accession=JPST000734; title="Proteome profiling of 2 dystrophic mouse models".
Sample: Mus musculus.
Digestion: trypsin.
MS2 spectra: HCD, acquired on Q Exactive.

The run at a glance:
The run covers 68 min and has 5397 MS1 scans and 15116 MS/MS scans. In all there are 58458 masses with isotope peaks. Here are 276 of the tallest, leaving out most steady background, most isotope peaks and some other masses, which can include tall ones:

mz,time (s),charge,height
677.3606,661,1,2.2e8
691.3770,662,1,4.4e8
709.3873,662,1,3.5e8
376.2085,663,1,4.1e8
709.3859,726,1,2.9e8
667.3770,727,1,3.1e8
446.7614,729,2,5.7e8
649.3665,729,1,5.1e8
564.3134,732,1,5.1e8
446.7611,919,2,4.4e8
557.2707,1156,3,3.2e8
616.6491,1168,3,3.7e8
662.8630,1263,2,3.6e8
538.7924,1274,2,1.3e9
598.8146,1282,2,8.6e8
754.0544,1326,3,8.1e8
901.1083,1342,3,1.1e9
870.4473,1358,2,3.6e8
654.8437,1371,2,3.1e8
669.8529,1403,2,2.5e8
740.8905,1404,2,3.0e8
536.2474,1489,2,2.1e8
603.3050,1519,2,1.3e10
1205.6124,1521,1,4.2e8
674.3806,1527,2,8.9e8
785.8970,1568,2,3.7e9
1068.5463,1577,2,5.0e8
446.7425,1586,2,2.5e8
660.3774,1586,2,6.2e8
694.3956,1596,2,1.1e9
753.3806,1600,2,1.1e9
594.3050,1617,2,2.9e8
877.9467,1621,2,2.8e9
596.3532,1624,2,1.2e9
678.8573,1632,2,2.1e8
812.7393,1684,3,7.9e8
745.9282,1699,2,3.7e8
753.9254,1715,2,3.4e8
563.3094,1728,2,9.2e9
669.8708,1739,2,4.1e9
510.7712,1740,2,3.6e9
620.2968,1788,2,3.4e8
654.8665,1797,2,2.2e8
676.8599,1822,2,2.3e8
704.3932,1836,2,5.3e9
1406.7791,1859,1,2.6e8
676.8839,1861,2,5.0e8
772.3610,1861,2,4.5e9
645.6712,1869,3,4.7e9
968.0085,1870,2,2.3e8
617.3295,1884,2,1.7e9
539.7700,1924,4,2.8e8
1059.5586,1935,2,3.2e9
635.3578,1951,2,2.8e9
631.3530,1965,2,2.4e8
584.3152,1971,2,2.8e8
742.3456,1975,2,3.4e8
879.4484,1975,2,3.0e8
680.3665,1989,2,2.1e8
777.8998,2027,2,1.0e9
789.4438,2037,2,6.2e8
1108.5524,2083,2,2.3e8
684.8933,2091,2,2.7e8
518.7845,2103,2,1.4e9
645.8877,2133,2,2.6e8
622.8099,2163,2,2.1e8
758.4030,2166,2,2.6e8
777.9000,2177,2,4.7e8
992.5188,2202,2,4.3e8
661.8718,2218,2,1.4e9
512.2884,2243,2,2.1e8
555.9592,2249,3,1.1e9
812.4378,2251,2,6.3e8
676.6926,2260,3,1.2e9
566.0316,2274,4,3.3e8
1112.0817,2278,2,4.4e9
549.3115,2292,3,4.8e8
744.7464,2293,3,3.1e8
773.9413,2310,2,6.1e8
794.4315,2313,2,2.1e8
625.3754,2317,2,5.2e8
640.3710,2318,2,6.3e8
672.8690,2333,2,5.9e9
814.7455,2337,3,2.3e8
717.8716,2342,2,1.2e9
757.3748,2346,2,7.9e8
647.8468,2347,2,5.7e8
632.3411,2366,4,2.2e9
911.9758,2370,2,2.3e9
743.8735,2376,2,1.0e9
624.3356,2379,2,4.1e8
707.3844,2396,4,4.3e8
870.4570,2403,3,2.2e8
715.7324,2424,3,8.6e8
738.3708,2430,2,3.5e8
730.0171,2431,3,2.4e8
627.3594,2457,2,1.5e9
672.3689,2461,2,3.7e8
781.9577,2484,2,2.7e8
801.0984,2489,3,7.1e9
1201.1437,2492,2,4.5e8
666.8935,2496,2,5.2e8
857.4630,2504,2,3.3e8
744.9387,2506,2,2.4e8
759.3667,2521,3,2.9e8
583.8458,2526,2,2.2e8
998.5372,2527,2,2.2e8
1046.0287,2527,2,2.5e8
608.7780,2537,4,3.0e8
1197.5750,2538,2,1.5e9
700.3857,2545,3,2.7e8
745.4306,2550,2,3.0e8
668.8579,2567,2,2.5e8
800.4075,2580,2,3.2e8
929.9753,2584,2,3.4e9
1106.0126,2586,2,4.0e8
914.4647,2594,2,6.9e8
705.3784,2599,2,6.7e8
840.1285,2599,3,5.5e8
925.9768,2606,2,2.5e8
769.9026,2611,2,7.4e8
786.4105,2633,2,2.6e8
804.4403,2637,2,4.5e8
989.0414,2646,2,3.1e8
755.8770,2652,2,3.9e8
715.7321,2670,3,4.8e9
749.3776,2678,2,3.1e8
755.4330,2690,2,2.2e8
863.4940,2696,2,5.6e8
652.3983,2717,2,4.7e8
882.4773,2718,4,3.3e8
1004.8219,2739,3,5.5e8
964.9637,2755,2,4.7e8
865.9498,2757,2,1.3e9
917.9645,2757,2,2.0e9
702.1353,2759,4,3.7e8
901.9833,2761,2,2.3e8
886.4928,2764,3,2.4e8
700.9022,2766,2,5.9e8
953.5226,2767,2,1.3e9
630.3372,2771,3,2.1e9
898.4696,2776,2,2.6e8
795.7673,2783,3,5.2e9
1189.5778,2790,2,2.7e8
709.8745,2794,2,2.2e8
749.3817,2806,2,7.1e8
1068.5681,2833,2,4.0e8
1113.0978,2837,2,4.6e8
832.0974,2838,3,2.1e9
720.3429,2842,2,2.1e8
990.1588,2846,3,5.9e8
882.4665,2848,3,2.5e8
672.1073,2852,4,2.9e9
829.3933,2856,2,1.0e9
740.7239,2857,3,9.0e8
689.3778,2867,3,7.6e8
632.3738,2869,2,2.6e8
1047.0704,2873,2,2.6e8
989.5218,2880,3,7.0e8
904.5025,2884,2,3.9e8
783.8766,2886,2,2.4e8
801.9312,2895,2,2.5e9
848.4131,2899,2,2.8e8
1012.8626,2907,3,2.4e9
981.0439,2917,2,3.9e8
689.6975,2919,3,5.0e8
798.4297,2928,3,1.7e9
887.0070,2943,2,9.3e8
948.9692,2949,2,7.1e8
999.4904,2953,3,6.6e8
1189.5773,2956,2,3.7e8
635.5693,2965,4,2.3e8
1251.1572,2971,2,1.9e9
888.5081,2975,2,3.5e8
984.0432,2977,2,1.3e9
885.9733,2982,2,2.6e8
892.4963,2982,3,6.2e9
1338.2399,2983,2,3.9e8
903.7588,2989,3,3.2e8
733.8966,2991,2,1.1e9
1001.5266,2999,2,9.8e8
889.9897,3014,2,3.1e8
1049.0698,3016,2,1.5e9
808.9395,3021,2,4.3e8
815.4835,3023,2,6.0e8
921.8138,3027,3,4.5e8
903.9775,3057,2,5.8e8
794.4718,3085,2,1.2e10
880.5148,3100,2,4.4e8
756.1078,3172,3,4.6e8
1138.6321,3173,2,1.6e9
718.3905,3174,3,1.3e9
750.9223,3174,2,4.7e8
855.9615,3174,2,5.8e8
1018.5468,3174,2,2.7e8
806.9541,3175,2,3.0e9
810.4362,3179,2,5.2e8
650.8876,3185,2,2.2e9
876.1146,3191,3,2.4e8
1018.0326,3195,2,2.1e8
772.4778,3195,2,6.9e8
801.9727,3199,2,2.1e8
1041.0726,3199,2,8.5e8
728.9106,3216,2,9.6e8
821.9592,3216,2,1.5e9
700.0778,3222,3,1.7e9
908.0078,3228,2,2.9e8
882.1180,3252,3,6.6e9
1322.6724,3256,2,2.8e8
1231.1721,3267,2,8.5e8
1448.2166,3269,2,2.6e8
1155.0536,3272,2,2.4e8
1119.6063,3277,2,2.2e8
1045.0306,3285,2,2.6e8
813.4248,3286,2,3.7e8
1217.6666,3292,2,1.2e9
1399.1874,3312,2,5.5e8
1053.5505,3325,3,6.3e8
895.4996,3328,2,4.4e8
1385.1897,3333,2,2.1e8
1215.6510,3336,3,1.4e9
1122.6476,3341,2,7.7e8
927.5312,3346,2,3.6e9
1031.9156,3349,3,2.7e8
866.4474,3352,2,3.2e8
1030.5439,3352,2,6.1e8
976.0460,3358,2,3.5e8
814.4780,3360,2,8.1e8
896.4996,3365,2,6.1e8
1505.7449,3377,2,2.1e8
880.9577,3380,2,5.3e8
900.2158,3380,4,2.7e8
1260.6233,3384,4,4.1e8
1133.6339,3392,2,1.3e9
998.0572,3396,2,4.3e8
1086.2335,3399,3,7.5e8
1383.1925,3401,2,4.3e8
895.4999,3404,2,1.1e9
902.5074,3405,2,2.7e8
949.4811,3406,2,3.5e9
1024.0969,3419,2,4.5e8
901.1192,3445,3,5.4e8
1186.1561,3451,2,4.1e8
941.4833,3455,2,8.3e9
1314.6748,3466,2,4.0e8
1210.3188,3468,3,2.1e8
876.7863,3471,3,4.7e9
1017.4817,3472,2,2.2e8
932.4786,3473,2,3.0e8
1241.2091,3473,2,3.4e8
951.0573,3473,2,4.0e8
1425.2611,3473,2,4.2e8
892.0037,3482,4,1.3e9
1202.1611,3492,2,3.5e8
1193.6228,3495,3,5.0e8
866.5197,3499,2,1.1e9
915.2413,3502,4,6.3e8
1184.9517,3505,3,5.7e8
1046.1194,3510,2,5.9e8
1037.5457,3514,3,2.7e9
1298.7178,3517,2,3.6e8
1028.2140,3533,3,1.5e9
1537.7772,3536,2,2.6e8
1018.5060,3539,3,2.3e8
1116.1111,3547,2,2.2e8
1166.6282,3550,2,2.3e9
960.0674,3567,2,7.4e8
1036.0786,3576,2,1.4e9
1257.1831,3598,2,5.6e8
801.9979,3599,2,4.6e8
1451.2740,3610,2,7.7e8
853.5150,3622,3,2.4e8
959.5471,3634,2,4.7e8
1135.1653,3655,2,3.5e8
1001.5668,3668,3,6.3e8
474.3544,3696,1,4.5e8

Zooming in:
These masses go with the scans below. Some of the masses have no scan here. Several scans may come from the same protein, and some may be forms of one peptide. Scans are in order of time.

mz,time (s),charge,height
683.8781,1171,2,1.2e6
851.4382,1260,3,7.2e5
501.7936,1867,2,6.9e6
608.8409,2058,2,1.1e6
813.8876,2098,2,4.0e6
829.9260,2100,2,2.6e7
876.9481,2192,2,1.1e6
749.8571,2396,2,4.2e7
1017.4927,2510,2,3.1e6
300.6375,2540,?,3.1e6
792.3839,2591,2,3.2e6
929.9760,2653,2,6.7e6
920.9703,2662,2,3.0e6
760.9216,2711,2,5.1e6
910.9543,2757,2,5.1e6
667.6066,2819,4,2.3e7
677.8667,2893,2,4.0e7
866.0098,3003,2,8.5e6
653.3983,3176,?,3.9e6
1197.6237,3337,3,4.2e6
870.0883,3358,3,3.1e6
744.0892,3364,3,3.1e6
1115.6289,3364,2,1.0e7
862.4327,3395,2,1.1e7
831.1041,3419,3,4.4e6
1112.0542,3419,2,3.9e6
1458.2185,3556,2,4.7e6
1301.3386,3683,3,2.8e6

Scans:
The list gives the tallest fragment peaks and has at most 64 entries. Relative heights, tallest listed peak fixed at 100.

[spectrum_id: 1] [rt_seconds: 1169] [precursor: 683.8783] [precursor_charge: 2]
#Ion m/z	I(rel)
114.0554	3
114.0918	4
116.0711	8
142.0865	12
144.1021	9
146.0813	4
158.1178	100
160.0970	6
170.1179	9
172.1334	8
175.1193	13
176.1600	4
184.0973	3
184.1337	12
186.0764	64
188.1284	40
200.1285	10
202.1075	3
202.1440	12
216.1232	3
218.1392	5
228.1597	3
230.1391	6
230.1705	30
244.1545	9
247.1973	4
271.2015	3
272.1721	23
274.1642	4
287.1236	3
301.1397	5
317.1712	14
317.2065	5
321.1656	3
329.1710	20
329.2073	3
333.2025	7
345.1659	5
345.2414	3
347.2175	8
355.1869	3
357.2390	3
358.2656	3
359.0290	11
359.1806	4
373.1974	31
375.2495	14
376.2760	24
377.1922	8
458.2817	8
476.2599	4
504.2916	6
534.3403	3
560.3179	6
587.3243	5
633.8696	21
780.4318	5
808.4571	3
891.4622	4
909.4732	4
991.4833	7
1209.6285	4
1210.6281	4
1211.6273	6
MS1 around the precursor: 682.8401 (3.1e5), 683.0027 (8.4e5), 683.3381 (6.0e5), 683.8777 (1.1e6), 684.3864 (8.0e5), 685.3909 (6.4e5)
Shortlist: {"[TMT6plex]-K[Succinyl]ETSTDK[TMT6plex]": 0.25}
Annotation: {"230.1705": "whole tag", "358.2656": "y1-H2O", "376.2760": "y1", "458.2817": "b1", "587.3243": "b2", "780.4318": "y5", "891.4622": "y6-H2O", "909.4732": "y6", "991.4833": "b6"}

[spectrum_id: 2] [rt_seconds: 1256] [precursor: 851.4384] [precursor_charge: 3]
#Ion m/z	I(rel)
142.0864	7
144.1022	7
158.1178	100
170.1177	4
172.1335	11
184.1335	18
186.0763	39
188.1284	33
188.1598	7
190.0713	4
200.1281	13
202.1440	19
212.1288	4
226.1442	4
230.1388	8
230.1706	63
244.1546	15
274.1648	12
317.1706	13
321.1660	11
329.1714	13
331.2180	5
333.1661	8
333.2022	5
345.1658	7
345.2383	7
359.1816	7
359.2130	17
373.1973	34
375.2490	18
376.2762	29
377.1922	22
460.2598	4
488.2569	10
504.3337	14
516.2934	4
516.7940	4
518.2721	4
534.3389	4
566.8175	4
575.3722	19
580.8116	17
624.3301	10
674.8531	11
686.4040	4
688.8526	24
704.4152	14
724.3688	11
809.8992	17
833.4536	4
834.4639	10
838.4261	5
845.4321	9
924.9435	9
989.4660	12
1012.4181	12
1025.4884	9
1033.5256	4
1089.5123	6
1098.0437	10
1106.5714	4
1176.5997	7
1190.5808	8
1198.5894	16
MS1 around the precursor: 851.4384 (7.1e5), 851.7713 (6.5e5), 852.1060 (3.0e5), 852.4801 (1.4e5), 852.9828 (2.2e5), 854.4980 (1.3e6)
Shortlist: {"[TMT6plex]-EEGEK[TMT6plex]ESEAGNTEEAQK[TMT6plex]": 0.99}
Annotation: {"230.1706": "whole tag", "244.1546": "y2-NH3^2+", "331.2180": "a1", "359.2130": "b1", "376.2762": "y1", "460.2598": "a2", "488.2569": "b2", "504.3337": "y2", "516.2934": "b5^2+", "516.7940": "b5^2+ isotope", "575.3722": "y3", "580.8116": "b6^2+", "624.3301": "b7^2+", "686.4040": "y4-H2O", "688.8526": "b8^2+", "704.4152": "y4", "724.3688": "b9^2+", "809.8992": "b11^2+", "833.4536": "y5", "845.4321": "parent-H2O^3+", "924.9435": "b13^2+", "989.4660": "b14^2+", "1176.5997": "y9"}

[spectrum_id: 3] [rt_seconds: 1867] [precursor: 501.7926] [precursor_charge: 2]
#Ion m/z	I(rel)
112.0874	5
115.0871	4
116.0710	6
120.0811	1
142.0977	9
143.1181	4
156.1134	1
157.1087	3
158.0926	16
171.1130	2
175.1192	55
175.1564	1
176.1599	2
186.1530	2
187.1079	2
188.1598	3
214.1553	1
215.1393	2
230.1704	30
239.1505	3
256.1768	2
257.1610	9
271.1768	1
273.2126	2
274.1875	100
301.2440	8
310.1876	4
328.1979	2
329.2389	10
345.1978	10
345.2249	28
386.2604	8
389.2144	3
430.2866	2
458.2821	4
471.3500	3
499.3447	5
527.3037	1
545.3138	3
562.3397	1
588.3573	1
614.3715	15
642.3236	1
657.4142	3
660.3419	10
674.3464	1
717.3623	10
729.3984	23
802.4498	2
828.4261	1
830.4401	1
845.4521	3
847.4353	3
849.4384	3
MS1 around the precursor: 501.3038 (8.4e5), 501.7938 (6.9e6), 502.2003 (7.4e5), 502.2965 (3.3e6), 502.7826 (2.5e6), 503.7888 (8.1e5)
Shortlist: {"[TMT6plex]-VGIDDVR": 0.98}
Annotation: {"112.0874": "immonium R-NH3", "143.1181": "internal-GI-CO", "157.1087": "y1-H2O", "158.0926": "y1-NH3", "171.1130": "internal-GI", "175.1192": "y1", "230.1704": "whole tag", "256.1768": "y2-H2O", "257.1610": "y2-NH3", "274.1875": "y2", "301.2440": "a1", "329.2389": "b1", "386.2604": "b2", "389.2144": "y3", "471.3500": "a3", "499.3447": "b3", "614.3715": "b4", "674.3464": "y6", "729.3984": "b5"}

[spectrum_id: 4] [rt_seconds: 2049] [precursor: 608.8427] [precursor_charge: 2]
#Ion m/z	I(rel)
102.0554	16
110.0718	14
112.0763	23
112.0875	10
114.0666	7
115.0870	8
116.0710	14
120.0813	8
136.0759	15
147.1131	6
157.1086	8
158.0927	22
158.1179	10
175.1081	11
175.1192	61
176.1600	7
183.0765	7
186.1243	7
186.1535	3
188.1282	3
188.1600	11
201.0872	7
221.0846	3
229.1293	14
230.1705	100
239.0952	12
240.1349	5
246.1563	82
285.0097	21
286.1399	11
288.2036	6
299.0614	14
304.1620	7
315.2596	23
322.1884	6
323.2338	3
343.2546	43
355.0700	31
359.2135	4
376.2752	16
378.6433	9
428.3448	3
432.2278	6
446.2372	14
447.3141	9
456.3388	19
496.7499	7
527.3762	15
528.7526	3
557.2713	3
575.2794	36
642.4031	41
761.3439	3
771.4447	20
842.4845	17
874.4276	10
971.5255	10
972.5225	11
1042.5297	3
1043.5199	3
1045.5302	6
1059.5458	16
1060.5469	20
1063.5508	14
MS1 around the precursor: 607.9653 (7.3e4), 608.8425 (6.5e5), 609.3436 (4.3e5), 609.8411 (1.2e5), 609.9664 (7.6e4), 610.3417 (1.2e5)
Shortlist: {"[TMT6plex]-LLADQ[Deamidated]AEAR": 0.99}
Annotation: {"102.0554": "immonium E", "112.0875": "immonium R-NH3", "157.1086": "y1-H2O", "158.0927": "y1-NH3", "175.1192": "y1", "201.0872": "internal-Q[Deamidated]A", "229.1293": "y2-NH3", "230.1705": "whole tag", "246.1563": "y2", "315.2596": "a1", "343.2546": "b1", "428.3448": "a2", "446.2372": "y4", "456.3388": "b2", "527.3762": "b3", "557.2713": "y5-H2O", "575.2794": "y5", "642.4031": "b4", "761.3439": "y7", "771.4447": "b5", "842.4845": "b6", "874.4276": "y8", "971.5255": "b7", "972.5225": "b7 isotope"}

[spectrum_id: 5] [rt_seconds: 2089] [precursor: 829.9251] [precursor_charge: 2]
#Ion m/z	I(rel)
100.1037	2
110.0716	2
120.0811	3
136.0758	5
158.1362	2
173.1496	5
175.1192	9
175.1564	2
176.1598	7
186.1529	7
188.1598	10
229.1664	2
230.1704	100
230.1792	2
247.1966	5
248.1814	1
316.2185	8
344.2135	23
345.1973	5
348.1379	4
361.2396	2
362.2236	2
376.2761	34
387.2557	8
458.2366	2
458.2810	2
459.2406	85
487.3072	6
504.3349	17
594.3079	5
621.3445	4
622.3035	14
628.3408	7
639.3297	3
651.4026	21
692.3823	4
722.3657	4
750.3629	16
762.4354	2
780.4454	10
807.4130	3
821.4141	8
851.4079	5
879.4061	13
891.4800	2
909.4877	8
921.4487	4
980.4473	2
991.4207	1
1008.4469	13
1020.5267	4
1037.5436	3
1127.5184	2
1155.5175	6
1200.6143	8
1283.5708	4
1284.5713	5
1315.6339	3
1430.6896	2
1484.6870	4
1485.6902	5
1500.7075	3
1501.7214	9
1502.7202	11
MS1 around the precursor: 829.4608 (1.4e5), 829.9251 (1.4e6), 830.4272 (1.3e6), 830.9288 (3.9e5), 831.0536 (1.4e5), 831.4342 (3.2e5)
Shortlist: {"[TMT6plex]-NDYQEEFQK[TMT6plex]": 0.99}
Annotation: {"120.0811": "immonium F", "136.0758": "immonium Y", "230.1704": "whole tag", "316.2185": "a1", "344.2135": "b1", "376.2761": "y1", "459.2406": "b2", "487.3072": "y2-NH3", "504.3349": "y2", "594.3079": "a3", "622.3035": "b3", "651.4026": "y3", "722.3657": "a4", "750.3629": "b4", "762.4354": "y4-H2O", "780.4454": "y4", "821.4141": "parent-NH3^2+", "851.4079": "a5", "879.4061": "b5", "891.4800": "y5-H2O", "909.4877": "y5", "980.4473": "a6", "991.4207": "b6-NH3", "1008.4469": "b6", "1020.5267": "y6-NH3", "1037.5436": "y6", "1127.5184": "a7", "1155.5175": "b7", "1200.6143": "y7", "1283.5708": "b8", "1284.5713": "b8 isotope", "1315.6339": "y8"}

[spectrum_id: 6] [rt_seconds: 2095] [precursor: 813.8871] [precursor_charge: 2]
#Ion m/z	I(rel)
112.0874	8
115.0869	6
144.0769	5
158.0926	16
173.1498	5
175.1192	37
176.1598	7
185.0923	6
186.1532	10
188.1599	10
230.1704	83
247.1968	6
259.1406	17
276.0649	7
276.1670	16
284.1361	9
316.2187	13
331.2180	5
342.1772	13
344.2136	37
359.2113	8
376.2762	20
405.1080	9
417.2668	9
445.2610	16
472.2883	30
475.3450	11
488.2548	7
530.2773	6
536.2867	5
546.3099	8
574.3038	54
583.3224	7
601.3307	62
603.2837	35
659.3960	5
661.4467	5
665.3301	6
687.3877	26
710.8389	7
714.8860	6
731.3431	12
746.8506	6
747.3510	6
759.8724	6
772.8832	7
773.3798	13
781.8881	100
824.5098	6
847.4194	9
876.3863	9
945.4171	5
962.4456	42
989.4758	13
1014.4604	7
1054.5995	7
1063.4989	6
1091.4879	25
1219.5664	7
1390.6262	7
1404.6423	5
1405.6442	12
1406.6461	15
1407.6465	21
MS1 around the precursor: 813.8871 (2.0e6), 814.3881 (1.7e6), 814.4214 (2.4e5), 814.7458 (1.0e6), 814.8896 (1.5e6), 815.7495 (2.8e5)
Shortlist: {"[TMT6plex]-NTEIC[Carbamidomethyl]DELM[Oxidation]TR": 0.99}
Annotation: {"112.0874": "immonium R-NH3", "158.0926": "y1-NH3", "175.1192": "y1", "230.1704": "whole tag", "259.1406": "y2-NH3", "276.1670": "y2", "316.2187": "a1", "344.2136": "b1", "405.1080": "internal-C[Carbamidomethyl]DE", "417.2668": "a2", "445.2610": "b2", "472.2883": "y4-CH4SO", "536.2867": "y4", "546.3099": "a3", "574.3038": "b3", "601.3307": "y5-CH4SO", "659.3960": "a4", "665.3301": "y5", "687.3877": "b4", "781.8881": "parent-CH4SO^2+", "847.4194": "b5", "876.3863": "y7-CH4SO", "945.4171": "b6-NH3", "962.4456": "b6", "989.4758": "y8-CH4SO", "1063.4989": "a7", "1091.4879": "b7", "1219.5664": "y10-CH4SO"}

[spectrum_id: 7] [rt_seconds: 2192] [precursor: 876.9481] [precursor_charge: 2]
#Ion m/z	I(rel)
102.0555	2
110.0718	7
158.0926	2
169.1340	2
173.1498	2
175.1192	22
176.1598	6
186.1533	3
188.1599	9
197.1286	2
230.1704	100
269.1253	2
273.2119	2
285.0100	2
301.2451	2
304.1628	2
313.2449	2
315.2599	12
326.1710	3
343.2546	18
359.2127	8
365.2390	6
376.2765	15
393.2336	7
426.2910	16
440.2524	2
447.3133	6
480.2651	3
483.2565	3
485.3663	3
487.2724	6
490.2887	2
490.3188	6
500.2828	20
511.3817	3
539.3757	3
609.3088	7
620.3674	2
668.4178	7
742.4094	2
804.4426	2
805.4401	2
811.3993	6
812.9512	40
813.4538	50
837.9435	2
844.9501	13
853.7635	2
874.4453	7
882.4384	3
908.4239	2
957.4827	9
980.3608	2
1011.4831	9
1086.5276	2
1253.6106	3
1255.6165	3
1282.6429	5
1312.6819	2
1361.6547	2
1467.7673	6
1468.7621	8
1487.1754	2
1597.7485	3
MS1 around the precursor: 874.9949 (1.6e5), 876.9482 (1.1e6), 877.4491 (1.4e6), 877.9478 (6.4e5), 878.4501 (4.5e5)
Shortlist: {"[TMT6plex]-YSETTAEIEPVER": 0.99}
Annotation: {"102.0555": "immonium E", "158.0926": "y1-NH3", "175.1192": "y1", "230.1704": "whole tag", "304.1628": "y2", "365.2390": "a1", "393.2336": "b1", "480.2651": "b2", "483.2565": "y4-NH3", "500.2828": "y4", "609.3088": "b3", "742.4094": "y6", "811.3993": "b5", "882.4384": "b6", "1011.4831": "b7", "1253.6106": "b9", "1255.6165": "y11-H2O"}

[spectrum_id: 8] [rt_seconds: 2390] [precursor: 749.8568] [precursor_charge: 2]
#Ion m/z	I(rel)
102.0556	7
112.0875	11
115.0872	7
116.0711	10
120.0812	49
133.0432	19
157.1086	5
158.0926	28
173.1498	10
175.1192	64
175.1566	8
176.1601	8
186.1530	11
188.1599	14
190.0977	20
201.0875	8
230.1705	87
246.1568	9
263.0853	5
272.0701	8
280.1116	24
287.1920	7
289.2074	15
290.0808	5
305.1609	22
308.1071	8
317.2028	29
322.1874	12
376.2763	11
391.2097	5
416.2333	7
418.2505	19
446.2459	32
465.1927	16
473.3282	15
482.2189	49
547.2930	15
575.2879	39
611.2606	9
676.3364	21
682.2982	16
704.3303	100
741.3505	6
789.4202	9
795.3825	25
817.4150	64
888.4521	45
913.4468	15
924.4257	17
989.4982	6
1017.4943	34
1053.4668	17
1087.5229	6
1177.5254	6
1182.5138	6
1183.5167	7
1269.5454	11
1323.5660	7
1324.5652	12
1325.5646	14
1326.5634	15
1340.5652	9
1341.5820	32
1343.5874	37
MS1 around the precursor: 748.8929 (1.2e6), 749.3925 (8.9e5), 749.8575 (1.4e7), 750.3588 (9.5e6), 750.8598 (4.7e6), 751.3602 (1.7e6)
Shortlist: {"[TMT6plex]-SEEELAEC[Carbamidomethyl]FR": 0.99}
Annotation: {"102.0556": "immonium E", "112.0875": "immonium R-NH3", "120.0812": "immonium F", "133.0432": "immonium C(cam)", "157.1086": "y1-H2O", "158.0926": "y1-NH3", "175.1192": "y1", "201.0875": "internal-AE", "230.1705": "whole tag", "272.0701": "internal-EC[Carbamidomethyl]-H2O", "280.1116": "internal-C[Carbamidomethyl]F-CO", "289.2074": "a1", "290.0808": "internal-EC[Carbamidomethyl]", "305.1609": "y2-NH3", "308.1071": "internal-C[Carbamidomethyl]F", "317.2028": "b1", "322.1874": "y2", "418.2505": "a2", "446.2459": "b2", "465.1927": "y3-NH3", "482.2189": "y3", "547.2930": "a3", "575.2879": "b3", "611.2606": "y4", "676.3364": "a4", "682.2982": "y5", "704.3303": "b4", "741.3505": "parent-NH3^2+", "789.4202": "a5", "795.3825": "y6", "817.4150": "b5", "888.4521": "b6", "924.4257": "y7", "989.4982": "a7", "1017.4943": "b7", "1053.4668": "y8", "1177.5254": "b8", "1182.5138": "y9", "1183.5167": "y9 isotope"}

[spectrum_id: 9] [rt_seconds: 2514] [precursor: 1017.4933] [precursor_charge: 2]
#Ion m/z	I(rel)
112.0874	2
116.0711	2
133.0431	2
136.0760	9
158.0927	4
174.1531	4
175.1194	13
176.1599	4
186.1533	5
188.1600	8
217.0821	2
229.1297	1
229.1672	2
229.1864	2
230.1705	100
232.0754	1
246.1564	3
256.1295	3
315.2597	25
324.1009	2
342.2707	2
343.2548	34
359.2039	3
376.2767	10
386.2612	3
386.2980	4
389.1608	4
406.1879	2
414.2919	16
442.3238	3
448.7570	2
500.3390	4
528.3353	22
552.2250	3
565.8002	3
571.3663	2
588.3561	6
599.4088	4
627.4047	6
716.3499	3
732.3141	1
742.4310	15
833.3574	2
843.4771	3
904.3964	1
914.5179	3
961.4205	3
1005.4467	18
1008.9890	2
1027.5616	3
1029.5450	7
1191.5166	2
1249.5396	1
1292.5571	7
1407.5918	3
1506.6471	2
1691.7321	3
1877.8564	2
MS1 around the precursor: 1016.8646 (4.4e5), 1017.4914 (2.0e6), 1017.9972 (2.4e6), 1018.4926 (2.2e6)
Shortlist: {"[TMT6plex]-IANVDTADTATYYC[Carbamidomethyl]AR": 0.99}
Annotation: {"112.0874": "immonium R-NH3", "133.0431": "immonium C(cam)", "136.0760": "immonium Y", "158.0927": "y1-NH3", "175.1194": "y1", "217.0821": "internal-DT", "229.1297": "y2-NH3", "230.1705": "whole tag", "232.0754": "internal-C[Carbamidomethyl]A", "246.1564": "y2", "315.2597": "a1", "324.1009": "internal-YC[Carbamidomethyl]", "343.2548": "b1", "386.2980": "a2", "389.1608": "y3-NH3", "406.1879": "y3", "414.2919": "b2", "500.3390": "a3", "528.3353": "b3", "552.2250": "y4-NH3", "599.4088": "a4", "627.4047": "b4", "732.3141": "y5", "742.4310": "b5", "833.3574": "y6", "843.4771": "b6", "904.3964": "y7", "914.5179": "b7", "1005.4467": "y8", "1008.9890": "parent-NH3^2+", "1029.5450": "b8", "1191.5166": "y10", "1292.5571": "y11", "1407.5918": "y12", "1506.6471": "y13", "1691.7321": "y15"}

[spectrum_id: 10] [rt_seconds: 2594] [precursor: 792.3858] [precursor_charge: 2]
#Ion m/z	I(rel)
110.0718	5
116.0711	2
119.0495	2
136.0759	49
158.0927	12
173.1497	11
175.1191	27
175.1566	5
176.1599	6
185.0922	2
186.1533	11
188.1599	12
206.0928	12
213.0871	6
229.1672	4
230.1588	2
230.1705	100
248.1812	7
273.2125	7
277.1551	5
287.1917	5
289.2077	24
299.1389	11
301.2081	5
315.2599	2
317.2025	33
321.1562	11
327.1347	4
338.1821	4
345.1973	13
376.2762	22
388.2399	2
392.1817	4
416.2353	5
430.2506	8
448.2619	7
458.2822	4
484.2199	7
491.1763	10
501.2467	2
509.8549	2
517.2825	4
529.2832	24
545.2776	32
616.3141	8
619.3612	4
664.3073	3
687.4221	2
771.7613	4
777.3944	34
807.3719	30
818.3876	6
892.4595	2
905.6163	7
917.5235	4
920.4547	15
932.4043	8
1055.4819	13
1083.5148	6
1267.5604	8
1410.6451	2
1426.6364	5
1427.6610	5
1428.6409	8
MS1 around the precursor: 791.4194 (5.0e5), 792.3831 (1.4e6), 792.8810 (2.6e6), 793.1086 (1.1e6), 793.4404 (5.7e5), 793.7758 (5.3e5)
Shortlist: {"[TMT6plex]-SPDYDLYYYR": 0.99}
Annotation: {"136.0759": "immonium Y", "158.0927": "y1-NH3", "175.1191": "y1", "185.0922": "internal-PD-CO", "213.0871": "internal-PD", "230.1705": "whole tag", "277.1551": "internal-LY", "289.2077": "a1", "299.1389": "internal-YY-CO", "317.2025": "b1", "321.1562": "y2-NH3", "327.1347": "internal-YY", "338.1821": "y2", "392.1817": "internal-YDL", "484.2199": "y3-NH3", "491.1763": "internal-PDYD", "501.2467": "y3", "529.2832": "b3", "664.3073": "y4", "777.3944": "y5", "807.3719": "b5", "892.4595": "a6", "920.4547": "b6", "1055.4819": "y7", "1083.5148": "b7", "1267.5604": "y9"}

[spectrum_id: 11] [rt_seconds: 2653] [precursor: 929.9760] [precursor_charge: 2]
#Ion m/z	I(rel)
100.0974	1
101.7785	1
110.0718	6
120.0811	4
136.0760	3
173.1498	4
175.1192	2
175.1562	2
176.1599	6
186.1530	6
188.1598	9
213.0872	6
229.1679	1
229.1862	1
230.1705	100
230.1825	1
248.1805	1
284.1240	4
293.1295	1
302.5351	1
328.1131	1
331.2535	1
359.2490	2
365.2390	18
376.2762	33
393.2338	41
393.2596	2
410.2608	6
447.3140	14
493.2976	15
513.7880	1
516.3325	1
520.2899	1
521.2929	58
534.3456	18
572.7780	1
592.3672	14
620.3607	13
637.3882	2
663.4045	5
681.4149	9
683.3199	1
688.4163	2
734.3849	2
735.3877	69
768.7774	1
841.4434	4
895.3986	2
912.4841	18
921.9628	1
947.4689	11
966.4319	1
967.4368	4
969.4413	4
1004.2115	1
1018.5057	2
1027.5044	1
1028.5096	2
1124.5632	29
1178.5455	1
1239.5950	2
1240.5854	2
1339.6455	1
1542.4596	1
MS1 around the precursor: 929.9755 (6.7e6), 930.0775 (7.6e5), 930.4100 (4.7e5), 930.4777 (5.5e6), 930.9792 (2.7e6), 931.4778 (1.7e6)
Shortlist: {"[TMT6plex]-YQVDPDAC[Carbamidomethyl]FSAK[TMT6plex]": 0.99}
Annotation: {"120.0811": "immonium F", "136.0760": "immonium Y", "213.0872": "internal-DP", "230.1705": "whole tag", "284.1240": "internal-PDA", "328.1131": "internal-DPD", "359.2490": "y1-NH3", "365.2390": "a1", "376.2762": "y1", "393.2338": "b1", "447.3140": "y2", "493.2976": "a2", "516.3325": "y3-H2O", "521.2929": "b2", "534.3456": "y3", "592.3672": "a3", "620.3607": "b3", "663.4045": "y4-H2O", "681.4149": "y4", "735.3877": "b4", "841.4434": "y5", "912.4841": "y6", "947.4689": "b6", "1018.5057": "b7", "1027.5044": "y7", "1124.5632": "y8", "1178.5455": "b8", "1239.5950": "y9"}

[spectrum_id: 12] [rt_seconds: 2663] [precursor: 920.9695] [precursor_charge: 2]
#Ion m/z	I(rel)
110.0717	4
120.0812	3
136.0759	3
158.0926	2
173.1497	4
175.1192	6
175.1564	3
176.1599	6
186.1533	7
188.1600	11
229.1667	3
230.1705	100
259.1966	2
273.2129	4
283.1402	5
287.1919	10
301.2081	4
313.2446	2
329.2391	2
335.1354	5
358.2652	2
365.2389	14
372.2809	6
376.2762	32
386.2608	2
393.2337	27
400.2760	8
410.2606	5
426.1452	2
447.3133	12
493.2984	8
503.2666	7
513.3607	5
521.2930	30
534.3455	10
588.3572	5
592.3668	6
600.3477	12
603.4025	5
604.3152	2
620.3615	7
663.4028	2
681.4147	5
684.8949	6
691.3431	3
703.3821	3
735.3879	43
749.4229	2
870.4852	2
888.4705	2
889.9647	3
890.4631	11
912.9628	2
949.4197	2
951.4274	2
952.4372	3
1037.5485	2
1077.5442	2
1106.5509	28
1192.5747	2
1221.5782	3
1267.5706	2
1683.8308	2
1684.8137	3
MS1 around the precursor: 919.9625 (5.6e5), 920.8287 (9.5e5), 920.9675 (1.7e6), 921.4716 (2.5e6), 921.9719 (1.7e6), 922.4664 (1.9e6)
Against scan 11, the neutral mass is about 18.01 Da lighter. The peaks in common include that scan's b1, b2, b3, b4, y1, y2, y3 and y4. Shifted by that mass: that scan's y8 to 1106.5509, y9 to 1221.5782.
Shortlist: {"[TMT6plex]-YQVDPD[Dehydrated]AC[Carbamidomethyl]FSAK[TMT6plex]": 0.85}
Annotation: {"120.0812": "immonium F", "136.0759": "immonium Y", "230.1705": "whole tag", "358.2652": "y1-H2O", "365.2389": "a1", "376.2762": "y1", "393.2337": "b1", "426.1452": "internal-PD[Dehydrated]AC[Carbamidomethyl]", "447.3133": "y2", "493.2984": "a2", "521.2930": "b2", "534.3455": "y3", "592.3668": "a3", "620.3615": "b3", "663.4028": "y4-H2O", "681.4147": "y4", "735.3879": "b4", "1106.5509": "y8", "1221.5782": "y9"}

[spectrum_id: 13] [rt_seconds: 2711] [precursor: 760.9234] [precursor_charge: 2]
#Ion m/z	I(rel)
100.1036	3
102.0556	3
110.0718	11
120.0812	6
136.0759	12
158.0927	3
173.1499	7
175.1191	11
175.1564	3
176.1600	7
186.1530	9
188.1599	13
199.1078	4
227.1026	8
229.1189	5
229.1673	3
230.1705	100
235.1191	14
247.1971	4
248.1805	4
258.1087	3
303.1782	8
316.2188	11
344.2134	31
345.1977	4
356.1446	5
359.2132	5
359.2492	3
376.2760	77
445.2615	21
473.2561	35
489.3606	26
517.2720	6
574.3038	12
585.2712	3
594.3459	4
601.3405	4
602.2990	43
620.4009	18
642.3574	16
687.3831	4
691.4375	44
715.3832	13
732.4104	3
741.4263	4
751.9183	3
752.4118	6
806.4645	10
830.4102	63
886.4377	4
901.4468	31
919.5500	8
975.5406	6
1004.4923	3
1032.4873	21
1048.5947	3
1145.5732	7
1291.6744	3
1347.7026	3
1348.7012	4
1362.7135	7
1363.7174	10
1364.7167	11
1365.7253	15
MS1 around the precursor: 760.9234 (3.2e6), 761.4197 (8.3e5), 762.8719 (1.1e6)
Shortlist: {"[TMT6plex]-NEELEAMVK[TMT6plex]": 0.95}
Annotation: {"102.0556": "immonium E", "230.1705": "whole tag", "316.2188": "a1", "344.2134": "b1", "359.2492": "y1-NH3", "376.2760": "y1", "445.2615": "a2", "473.2561": "b2", "574.3038": "a3", "585.2712": "b3-NH3", "602.2990": "b3", "687.3831": "a4", "715.3832": "b4", "751.9183": "parent-H2O^2+", "752.4118": "parent-NH3^2+", "806.4645": "y5", "919.5500": "y6", "1048.5947": "y7", "1145.5732": "b8"}

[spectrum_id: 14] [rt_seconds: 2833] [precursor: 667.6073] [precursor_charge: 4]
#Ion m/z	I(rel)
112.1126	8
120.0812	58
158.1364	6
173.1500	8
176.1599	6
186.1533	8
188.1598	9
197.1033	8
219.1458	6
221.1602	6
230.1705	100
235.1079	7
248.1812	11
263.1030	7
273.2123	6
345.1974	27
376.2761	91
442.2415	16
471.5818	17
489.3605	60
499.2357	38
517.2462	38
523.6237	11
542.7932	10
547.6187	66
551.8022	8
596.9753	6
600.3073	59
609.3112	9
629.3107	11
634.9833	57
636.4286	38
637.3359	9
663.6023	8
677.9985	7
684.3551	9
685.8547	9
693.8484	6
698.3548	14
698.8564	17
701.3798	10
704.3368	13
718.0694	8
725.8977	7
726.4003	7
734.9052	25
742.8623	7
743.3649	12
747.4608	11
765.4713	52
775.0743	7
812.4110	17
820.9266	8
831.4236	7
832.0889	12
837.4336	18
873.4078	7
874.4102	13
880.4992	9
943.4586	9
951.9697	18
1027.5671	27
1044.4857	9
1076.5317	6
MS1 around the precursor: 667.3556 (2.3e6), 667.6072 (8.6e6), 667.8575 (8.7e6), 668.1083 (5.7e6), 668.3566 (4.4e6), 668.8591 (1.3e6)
Shortlist: {"[TMT6plex]-DGD[Dehydrated]K[TMT6plex]NNDGRIDFDEFLK[TMT6plex]": 0.50, "[TMT6plex]-DGDK[TMT6plex]NND[Dehydrated]GRIDFDEFLK[TMT6plex]": 0.30}
Positional isomers that this scan does not fully resolve.
Annotation for the first candidate: {"120.0812": "immonium F", "230.1705": "whole tag", "235.1079": "internal-DF-CO", "263.1030": "internal-DF", "345.1974": "b1", "376.2761": "y1", "442.2415": "internal-DGRI", "471.5818": "b9^3+", "489.3605": "y2", "499.2357": "b3", "542.7932": "b6^2+", "547.6187": "b11^3+", "600.3073": "b7^2+", "634.9833": "b13^3+", "636.4286": "y3", "677.9985": "b14^3+", "698.3548": "b9-NH3^2+", "698.8564": "b9-NH3^2+ isotope", "701.3798": "internal-K[TMT6plex]NND", "725.8977": "y10-H2O^2+", "726.4003": "y10-H2O^2+ isotope", "734.9052": "y10^2+", "747.4608": "y4-H2O", "765.4713": "y4", "775.0743": "y16^3+", "812.4110": "b11-NH3^2+", "820.9266": "b11^2+", "880.4992": "y5", "943.4586": "b13-NH3^2+", "951.9697": "b13^2+", "1027.5671": "y6"}

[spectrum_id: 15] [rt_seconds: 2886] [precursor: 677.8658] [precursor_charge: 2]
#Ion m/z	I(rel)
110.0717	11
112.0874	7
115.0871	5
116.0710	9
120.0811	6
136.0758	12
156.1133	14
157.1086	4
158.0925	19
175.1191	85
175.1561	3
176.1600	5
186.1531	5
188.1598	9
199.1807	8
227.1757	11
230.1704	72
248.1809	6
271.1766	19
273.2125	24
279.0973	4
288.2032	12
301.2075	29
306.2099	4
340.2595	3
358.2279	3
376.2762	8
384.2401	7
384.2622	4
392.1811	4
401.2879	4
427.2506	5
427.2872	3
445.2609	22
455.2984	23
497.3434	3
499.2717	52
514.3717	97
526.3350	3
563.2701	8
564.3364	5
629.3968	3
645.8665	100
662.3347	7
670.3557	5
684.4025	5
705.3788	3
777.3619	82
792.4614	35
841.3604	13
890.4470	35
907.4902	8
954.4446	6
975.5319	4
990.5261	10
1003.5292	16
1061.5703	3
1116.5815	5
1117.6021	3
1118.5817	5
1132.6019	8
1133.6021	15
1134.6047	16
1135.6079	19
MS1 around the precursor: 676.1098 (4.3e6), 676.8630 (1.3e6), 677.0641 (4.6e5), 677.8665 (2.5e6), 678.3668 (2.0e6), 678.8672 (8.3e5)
Shortlist: {"[TMT6plex]-AM[Oxidation]DYDLLLR": 0.99}
Annotation: {"112.0874": "immonium R-NH3", "136.0758": "immonium Y", "157.1086": "y1-H2O", "158.0925": "y1-NH3", "175.1191": "y1", "230.1704": "whole tag", "271.1766": "y2-NH3", "273.2125": "a1", "288.2032": "y2", "301.2075": "b1", "340.2595": "internal-LLL", "384.2622": "y3-NH3", "392.1811": "internal-YDL", "401.2879": "y3", "497.3434": "y4-NH3", "499.2717": "b3-CH4SO", "514.3717": "y4", "563.2701": "b3", "629.3968": "y5", "645.8665": "parent-CH4SO^2+", "662.3347": "b4-CH4SO", "777.3619": "b5-CH4SO", "792.4614": "y6", "841.3604": "b5", "890.4470": "b6-CH4SO", "907.4902": "y7", "954.4446": "b6", "990.5261": "y8-CH4SO", "1003.5292": "b7-CH4SO"}

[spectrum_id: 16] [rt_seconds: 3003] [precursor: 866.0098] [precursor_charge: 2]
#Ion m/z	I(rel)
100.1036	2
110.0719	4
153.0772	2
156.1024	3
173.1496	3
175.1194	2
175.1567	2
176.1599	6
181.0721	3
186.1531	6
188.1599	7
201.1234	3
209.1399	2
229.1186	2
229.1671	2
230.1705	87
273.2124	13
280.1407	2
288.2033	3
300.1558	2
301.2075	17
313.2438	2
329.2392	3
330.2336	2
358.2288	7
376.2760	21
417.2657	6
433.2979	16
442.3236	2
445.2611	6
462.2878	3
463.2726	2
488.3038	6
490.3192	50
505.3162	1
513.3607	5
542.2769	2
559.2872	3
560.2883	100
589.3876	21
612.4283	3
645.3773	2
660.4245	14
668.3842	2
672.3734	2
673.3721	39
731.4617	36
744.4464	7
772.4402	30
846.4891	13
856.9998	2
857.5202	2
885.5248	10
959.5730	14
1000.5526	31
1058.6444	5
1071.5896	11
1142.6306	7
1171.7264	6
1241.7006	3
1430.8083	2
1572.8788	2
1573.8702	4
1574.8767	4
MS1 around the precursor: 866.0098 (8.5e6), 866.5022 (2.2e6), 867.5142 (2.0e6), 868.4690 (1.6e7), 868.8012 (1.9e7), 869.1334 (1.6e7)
Shortlist: {"[TMT6plex]-AGSDLVLDAAVGGK[TMT6plex]": 0.99}
Annotation: {"201.1234": "internal-DL-CO", "229.1186": "internal-DL", "230.1705": "whole tag", "273.2124": "a1", "300.1558": "internal-LDA", "301.2075": "b1", "330.2336": "a2", "358.2288": "b2", "376.2760": "y1", "417.2657": "a3", "433.2979": "y2", "445.2611": "b3", "490.3192": "y3", "542.2769": "b4-H2O", "560.2883": "b4", "589.3876": "y4", "645.3773": "a5", "660.4245": "y5", "673.3721": "b5", "731.4617": "y6", "744.4464": "a6", "772.4402": "b6", "846.4891": "y7", "856.9998": "parent-H2O^2+", "885.5248": "b7", "959.5730": "y8", "1000.5526": "b8", "1058.6444": "y9", "1071.5896": "b9", "1142.6306": "b10", "1171.7264": "y10", "1241.7006": "b11", "1430.8083": "y13"}

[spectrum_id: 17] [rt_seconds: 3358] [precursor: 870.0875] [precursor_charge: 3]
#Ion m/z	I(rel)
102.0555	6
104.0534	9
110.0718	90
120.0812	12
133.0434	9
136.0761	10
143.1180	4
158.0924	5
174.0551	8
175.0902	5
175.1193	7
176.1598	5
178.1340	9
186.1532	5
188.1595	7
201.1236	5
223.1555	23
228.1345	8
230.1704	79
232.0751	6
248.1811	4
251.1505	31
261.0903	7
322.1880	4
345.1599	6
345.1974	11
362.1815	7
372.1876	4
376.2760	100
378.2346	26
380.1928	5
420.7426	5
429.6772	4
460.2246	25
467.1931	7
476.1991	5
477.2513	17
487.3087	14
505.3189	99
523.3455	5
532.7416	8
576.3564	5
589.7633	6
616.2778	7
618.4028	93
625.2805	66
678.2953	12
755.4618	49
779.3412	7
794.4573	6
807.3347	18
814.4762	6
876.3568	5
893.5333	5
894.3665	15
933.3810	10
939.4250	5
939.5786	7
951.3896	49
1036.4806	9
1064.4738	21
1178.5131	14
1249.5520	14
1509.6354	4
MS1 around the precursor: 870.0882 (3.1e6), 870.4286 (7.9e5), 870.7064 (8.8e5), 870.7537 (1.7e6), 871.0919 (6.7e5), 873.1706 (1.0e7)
Shortlist: {"[TMT6plex]-DDW[Dioxidation]ESGLNAMEC[Carbamidomethyl]ALHLEK[TMT6plex]": 0.90}
Annotation: {"102.0555": "immonium E", "104.0534": "immonium M", "110.0718": "immonium H", "133.0434": "immonium C(cam)", "223.1555": "internal-LH-CO", "228.1345": "internal-LN", "230.1704": "whole tag", "232.0751": "internal-C[Carbamidomethyl]A", "251.1505": "internal-LH", "261.0903": "internal-ME", "322.1880": "internal-ALH", "345.1599": "internal-C[Carbamidomethyl]AL", "345.1974": "b1", "362.1815": "internal-HLE-H2O", "372.1876": "internal-SGLN", "376.2760": "y1", "378.2346": "y4^2+", "380.1928": "internal-HLE", "460.2246": "b2", "487.3087": "y2-H2O", "505.3189": "y2", "618.4028": "y3", "678.2953": "b3", "755.4618": "y4", "779.3412": "a4", "807.3347": "b4", "876.3568": "b5-H2O", "894.3665": "b5", "933.3810": "b6-H2O", "939.5786": "y6", "951.3896": "b6", "1036.4806": "a7", "1064.4738": "b7", "1178.5131": "b8", "1249.5520": "b9", "1509.6354": "b11"}

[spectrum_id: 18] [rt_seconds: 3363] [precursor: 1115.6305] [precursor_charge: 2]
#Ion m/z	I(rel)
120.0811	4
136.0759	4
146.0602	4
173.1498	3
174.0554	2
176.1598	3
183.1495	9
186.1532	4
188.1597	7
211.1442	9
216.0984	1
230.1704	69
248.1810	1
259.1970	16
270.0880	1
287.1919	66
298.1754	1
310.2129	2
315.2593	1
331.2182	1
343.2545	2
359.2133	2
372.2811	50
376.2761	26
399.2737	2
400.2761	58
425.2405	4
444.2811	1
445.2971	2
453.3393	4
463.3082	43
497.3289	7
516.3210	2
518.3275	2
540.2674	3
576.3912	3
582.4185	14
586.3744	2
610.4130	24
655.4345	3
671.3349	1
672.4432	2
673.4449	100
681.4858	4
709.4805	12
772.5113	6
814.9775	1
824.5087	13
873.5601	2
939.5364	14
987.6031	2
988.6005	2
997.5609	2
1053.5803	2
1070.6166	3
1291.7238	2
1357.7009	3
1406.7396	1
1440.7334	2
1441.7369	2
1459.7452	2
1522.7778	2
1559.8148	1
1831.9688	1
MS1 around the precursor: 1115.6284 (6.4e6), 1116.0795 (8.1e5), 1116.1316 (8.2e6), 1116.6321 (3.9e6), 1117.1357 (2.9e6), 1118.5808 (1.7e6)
Shortlist: {"[TMT6plex]-GLPLVDDGGW[Trp->Kynurenin]NTVPISK[TMT6plex]": 0.90}
Annotation: {"183.1495": "internal-LP-CO", "211.1442": "internal-LP", "216.0984": "internal-NT", "230.1704": "whole tag", "259.1970": "a1", "287.1919": "b1", "298.1754": "internal-TVP", "310.2129": "internal-PLV", "372.2811": "a2", "376.2761": "y1", "400.2761": "b2", "425.2405": "internal-PLVD", "445.2971": "y2-H2O", "463.3082": "y2", "497.3289": "b3", "540.2674": "internal-PLVDD", "576.3912": "y3", "582.4185": "a4", "610.4130": "b4", "655.4345": "y4-H2O", "673.4449": "y4", "681.4858": "a5", "709.4805": "b5", "772.5113": "y5", "824.5087": "b6", "873.5601": "y6", "939.5364": "b7", "987.6031": "y7", "1053.5803": "b9", "1291.7238": "y10", "1357.7009": "b11", "1406.7396": "y11", "1440.7334": "b12-H2O", "1441.7369": "b12-H2O isotope"}

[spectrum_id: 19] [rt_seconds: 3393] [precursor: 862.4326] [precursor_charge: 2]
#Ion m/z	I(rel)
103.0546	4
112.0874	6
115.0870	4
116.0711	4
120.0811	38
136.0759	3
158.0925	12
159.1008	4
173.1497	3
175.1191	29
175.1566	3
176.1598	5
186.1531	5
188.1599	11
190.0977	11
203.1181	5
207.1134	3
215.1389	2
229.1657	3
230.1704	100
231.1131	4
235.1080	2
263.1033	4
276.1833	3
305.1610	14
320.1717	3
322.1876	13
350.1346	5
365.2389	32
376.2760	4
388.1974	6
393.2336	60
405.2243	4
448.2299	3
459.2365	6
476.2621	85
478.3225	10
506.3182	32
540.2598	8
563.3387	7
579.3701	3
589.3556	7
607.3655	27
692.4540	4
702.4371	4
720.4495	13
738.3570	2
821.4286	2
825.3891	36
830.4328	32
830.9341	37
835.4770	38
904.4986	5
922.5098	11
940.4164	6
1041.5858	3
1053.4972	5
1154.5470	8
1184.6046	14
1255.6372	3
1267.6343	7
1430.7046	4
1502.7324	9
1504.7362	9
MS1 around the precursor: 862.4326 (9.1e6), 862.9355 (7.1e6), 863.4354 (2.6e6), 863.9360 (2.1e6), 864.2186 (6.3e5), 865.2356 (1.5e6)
Shortlist: {"[TMT6plex]-YLTLDSFDAM[Oxidation]FR": 0.99}
Annotation: {"112.0874": "immonium R-NH3", "120.0811": "immonium F", "136.0759": "immonium Y", "158.0925": "y1-NH3", "175.1191": "y1", "207.1134": "internal-SF-CO", "215.1389": "internal-LT", "230.1704": "whole tag", "235.1080": "internal-SF", "263.1033": "internal-FD", "305.1610": "y2-NH3", "322.1876": "y2", "350.1346": "internal-DSF", "365.2389": "a1", "393.2336": "b1", "405.2243": "y3-CH4SO", "476.2621": "y4-CH4SO", "478.3225": "a2", "506.3182": "b2", "540.2598": "y4", "579.3701": "a3", "589.3556": "b3-H2O", "607.3655": "b3", "692.4540": "a4", "702.4371": "b4-H2O", "720.4495": "b4", "738.3570": "y6-CH4SO", "825.3891": "y7-CH4SO", "830.4328": "parent-CH4SO^2+", "830.9341": "parent-CH4SO^2+ isotope", "835.4770": "b5", "904.4986": "b6-H2O", "922.5098": "b6", "940.4164": "y8-CH4SO", "1053.4972": "y9-CH4SO", "1154.5470": "y10-CH4SO", "1184.6046": "b8", "1255.6372": "b9", "1267.6343": "y11-CH4SO"}

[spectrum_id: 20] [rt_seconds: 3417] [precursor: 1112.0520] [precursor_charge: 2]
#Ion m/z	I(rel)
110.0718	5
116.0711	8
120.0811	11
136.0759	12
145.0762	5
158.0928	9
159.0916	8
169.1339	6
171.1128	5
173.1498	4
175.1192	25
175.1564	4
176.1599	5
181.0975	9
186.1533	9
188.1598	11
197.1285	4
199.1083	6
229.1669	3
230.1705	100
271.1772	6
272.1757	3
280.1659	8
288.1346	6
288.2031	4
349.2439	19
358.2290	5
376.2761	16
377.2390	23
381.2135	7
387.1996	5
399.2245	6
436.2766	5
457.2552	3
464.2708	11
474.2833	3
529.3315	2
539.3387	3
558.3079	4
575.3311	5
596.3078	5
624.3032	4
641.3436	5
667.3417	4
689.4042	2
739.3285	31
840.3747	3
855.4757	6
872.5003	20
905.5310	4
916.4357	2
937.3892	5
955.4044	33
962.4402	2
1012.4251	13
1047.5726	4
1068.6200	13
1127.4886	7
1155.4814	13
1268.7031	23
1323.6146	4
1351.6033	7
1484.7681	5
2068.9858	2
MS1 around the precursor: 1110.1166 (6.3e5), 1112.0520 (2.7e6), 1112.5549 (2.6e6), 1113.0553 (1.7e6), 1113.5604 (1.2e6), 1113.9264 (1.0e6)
Shortlist: {"[TMT6plex]-FSC[Carbamidomethyl]DTDGE[Methyl]PVPTVTWLR": 0.90}
Annotation: {"120.0811": "immonium F", "158.0928": "y1-NH3", "159.0916": "immonium W", "169.1339": "internal-PV-CO", "171.1128": "internal-PT-CO", "175.1192": "y1", "181.0975": "internal-PT-H2O", "197.1285": "internal-PV", "199.1083": "internal-PT", "230.1705": "whole tag", "271.1772": "y2-NH3", "288.1346": "internal-TW", "288.2031": "y2", "349.2439": "a1", "377.2390": "b1", "399.2245": "internal-PTVT", "436.2766": "a2", "457.2552": "y3-NH3", "464.2708": "b2", "474.2833": "y3", "558.3079": "y4-NH3", "575.3311": "y4", "596.3078": "a3", "624.3032": "b3", "739.3285": "b4", "840.3747": "b5", "855.4757": "y7-NH3", "872.5003": "y7", "937.3892": "b6-H2O", "955.4044": "b6", "1012.4251": "b7", "1068.6200": "y9", "1127.4886": "a8", "1155.4814": "b8", "1268.7031": "y11", "1323.6146": "a10", "1351.6033": "b10", "1484.7681": "y13"}

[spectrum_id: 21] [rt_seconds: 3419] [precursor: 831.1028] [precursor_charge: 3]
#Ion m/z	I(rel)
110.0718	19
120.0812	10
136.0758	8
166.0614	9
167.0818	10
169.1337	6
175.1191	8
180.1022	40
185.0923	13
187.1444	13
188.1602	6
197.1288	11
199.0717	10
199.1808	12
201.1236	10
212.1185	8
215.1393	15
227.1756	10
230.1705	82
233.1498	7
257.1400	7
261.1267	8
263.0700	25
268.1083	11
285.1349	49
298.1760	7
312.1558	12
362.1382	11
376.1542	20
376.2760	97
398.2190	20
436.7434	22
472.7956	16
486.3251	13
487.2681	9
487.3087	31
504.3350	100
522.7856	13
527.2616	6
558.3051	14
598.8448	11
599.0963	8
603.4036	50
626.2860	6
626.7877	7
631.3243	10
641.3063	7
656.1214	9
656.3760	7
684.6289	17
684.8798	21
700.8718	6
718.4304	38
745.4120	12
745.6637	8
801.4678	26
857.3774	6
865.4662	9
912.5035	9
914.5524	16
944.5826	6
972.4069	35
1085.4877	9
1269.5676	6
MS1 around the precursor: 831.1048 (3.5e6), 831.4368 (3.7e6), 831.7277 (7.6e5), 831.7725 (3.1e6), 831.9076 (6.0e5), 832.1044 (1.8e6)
Shortlist: {"FHIENTDDLTTLIIM[Oxidation]DVQK[TMT6plex]": 0.99}
Annotation: {"110.0718": "immonium H", "120.0812": "immonium F", "187.1444": "internal-LT-CO", "197.1288": "internal-LT-H2O", "199.1808": "internal-LI-CO", "215.1393": "internal-LT", "227.1756": "internal-LI", "230.1705": "whole tag", "257.1400": "a2", "261.1267": "internal-IM[Oxidation]", "263.0700": "internal-M[Oxidation]D", "285.1349": "b2", "362.1382": "internal-M[Oxidation]DV", "376.1542": "internal-IM[Oxidation]D", "376.2760": "y1", "398.2190": "b3", "486.3251": "y2-H2O", "487.3087": "y2-NH3", "504.3350": "y2", "527.2616": "b4", "603.4036": "y3", "641.3063": "b5", "718.4304": "y4", "801.4678": "y5-CH4SO", "857.3774": "b7", "865.4662": "y5", "914.5524": "y6-CH4SO", "972.4069": "b8", "1085.4877": "b9", "1269.5676": "b11-H2O"}

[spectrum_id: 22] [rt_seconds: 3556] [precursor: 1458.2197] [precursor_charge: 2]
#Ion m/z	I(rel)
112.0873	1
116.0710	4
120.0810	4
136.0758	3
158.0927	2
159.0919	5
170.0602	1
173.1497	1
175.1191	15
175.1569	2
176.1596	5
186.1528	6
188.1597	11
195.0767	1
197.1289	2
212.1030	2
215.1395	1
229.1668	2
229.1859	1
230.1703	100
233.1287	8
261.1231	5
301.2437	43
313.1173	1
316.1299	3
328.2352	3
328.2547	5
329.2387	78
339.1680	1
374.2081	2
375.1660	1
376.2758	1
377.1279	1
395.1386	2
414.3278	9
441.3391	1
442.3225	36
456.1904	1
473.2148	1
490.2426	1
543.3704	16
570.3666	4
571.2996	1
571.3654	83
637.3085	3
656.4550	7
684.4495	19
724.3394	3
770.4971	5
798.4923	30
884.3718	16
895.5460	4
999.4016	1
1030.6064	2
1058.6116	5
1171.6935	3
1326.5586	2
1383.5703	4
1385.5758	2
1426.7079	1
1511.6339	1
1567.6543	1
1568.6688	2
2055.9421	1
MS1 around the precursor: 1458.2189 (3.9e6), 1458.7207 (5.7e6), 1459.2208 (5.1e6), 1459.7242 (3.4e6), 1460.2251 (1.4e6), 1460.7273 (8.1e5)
Shortlist: {"[TMT6plex]-VIEINPYLLGTM[Oxidation]AGGAADC[Carbamidomethyl]SFWER": 0.99}
Annotation: {"112.0873": "immonium R-NH3", "120.0810": "immonium F", "136.0758": "immonium Y", "158.0927": "y1-NH3", "159.0919": "immonium W", "175.1191": "y1", "212.1030": "internal-NP", "230.1703": "whole tag", "233.1287": "internal-PY-CO", "261.1231": "internal-PY", "301.2437": "a1", "316.1299": "internal-WE", "329.2387": "b1", "374.2081": "internal-PYL", "375.1660": "internal-NPY", "377.1279": "internal-C[Carbamidomethyl]SF-H2O", "395.1386": "internal-C[Carbamidomethyl]SF", "414.3278": "a2", "442.3225": "b2", "473.2148": "y3-NH3", "490.2426": "y3", "543.3704": "a3", "571.3654": "b3", "637.3085": "y4", "656.4550": "a4", "684.4495": "b4", "724.3394": "y5", "770.4971": "a5", "798.4923": "b5", "884.3718": "y6", "895.5460": "b6", "999.4016": "y7", "1058.6116": "b7", "1171.6935": "b8", "1326.5586": "y12", "1567.6543": "y15-CH4SO", "1568.6688": "y15-CH4SO isotope"}

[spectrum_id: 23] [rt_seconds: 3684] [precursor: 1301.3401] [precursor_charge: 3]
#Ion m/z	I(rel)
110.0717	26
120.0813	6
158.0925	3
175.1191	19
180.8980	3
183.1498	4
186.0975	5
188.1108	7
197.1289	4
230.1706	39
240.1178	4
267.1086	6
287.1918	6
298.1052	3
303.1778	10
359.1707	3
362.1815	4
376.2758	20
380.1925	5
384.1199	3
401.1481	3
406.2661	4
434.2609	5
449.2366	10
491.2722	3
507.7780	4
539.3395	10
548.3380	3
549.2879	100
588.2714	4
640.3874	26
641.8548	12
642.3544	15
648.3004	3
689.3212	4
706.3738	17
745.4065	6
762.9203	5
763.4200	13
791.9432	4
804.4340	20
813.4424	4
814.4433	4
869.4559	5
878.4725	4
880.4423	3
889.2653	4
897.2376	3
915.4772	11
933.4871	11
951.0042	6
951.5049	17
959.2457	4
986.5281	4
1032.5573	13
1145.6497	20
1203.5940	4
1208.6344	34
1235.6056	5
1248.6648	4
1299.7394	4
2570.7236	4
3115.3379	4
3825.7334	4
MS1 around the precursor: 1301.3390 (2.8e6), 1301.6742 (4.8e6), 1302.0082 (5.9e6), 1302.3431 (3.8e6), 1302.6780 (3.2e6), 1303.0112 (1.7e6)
Shortlist: {"[TMT6plex]-GFDPVSTVLHELTFQAM[Oxidation]AYDLLPIENDTYK[TMT6plex]": 0.99}
Annotation: {"110.0717": "immonium H", "120.0813": "immonium F", "197.1289": "internal-PV", "230.1706": "whole tag", "267.1086": "internal-HE", "287.1918": "b1", "362.1815": "internal-LHE-H2O", "376.2758": "y1", "380.1925": "internal-LHE", "406.2661": "a2", "434.2609": "b2", "539.3395": "y2", "549.2879": "b3", "640.3874": "y3", "641.8548": "b10^2+", "642.3544": "b10^2+ isotope", "706.3738": "b11^2+", "745.4065": "b5", "762.9203": "b12^2+", "804.4340": "b13-H2O^2+", "813.4424": "b13^2+", "869.4559": "y5", "915.4772": "b7-H2O", "933.4871": "b7", "951.0042": "b15^2+", "986.5281": "b16^2+", "1032.5573": "b8", "1145.6497": "b9", "1208.6344": "y8"}

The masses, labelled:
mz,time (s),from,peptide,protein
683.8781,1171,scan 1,[TMT6plex]-K[Succinyl]ETSTDK[TMT6plex] (only a guess),"Ttn, if the peptide is right"
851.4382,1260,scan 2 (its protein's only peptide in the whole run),[TMT6plex]-EEGEK[TMT6plex]ESEAGNTEEAQK[TMT6plex],Fam114a2 (rests on one peptide)
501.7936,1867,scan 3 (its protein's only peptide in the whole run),[TMT6plex]-VGIDDVR,Cmtr1 (rests on one peptide)
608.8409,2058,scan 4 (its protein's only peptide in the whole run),[TMT6plex]-LLADQ[Deamidated]AEAR,Rpl19 (rests on one peptide)
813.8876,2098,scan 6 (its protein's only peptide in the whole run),[TMT6plex]-NTEIC[Carbamidomethyl]DELM[Oxidation]TR,Alas1 (rests on one peptide)
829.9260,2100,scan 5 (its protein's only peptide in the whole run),[TMT6plex]-NDYQEEFQK[TMT6plex],Rnpep (rests on one peptide)
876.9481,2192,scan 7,[TMT6plex]-YSETTAEIEPVER,Ttn
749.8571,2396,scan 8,[TMT6plex]-SEEELAEC[Carbamidomethyl]FR,Tnnc2
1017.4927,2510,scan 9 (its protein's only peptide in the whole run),[TMT6plex]-IANVDTADTATYYC[Carbamidomethyl]AR,Ighv8-8 (rests on one peptide)
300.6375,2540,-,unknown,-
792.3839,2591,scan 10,[TMT6plex]-SPDYDLYYYR,Ttn
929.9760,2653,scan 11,[TMT6plex]-YQVDPDAC[Carbamidomethyl]FSAK[TMT6plex],Vdac1
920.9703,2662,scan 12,[TMT6plex]-YQVDPD[Dehydrated]AC[Carbamidomethyl]FSAK[TMT6plex],Vdac1
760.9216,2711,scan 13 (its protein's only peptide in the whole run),[TMT6plex]-NEELEAMVK[TMT6plex],Myl10 (rests on one peptide)
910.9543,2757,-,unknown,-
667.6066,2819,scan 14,[TMT6plex]-DGD[Dehydrated]K[TMT6plex]NNDGRIDFDEFLK[TMT6plex] (uncertain),"Tnnc2, if the peptide is right"
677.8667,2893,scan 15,[TMT6plex]-AM[Oxidation]DYDLLLR,Lamb2
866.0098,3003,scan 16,[TMT6plex]-AGSDLVLDAAVGGK[TMT6plex],Ttn
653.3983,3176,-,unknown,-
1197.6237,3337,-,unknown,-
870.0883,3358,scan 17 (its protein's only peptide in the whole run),[TMT6plex]-DDW[Dioxidation]ESGLNAMEC[Carbamidomethyl]ALHLEK[TMT6plex],Fth1 (rests on one peptide)
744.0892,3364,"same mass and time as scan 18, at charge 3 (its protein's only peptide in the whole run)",[TMT6plex]-GLPLVDDGGW[Trp->Kynurenin]NTVPISK[TMT6plex],Eif4g1 (rests on one peptide)
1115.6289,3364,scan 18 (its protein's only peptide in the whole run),[TMT6plex]-GLPLVDDGGW[Trp->Kynurenin]NTVPISK[TMT6plex],Eif4g1 (rests on one peptide)
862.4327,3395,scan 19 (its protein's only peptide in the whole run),[TMT6plex]-YLTLDSFDAM[Oxidation]FR,Cyfip1 (rests on one peptide)
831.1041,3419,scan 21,FHIENTDDLTTLIIM[Oxidation]DVQK[TMT6plex],Ttn
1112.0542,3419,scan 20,[TMT6plex]-FSC[Carbamidomethyl]DTDGE[Methyl]PVPTVTWLR,Ttn
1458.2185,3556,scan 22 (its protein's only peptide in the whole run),[TMT6plex]-VIEINPYLLGTM[Oxidation]AGGAADC[Carbamidomethyl]SFWER,Psmb5 (rests on one peptide)
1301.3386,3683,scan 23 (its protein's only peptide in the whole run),[TMT6plex]-GFDPVSTVLHELTFQAM[Oxidation]AYDLLPIENDTYK[TMT6plex],Stxbp3 (rests on one peptide)

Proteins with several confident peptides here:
- Scans 7, 10, 16, 20 and 21: 5 peptides of Titin (Ttn, A2ASS6). These scans cover residues 30850-30863, 31217-31229, 33861-33870, 34369-34385 and 35167-35185 of its 35213 residues. Scan 1 may belong here too.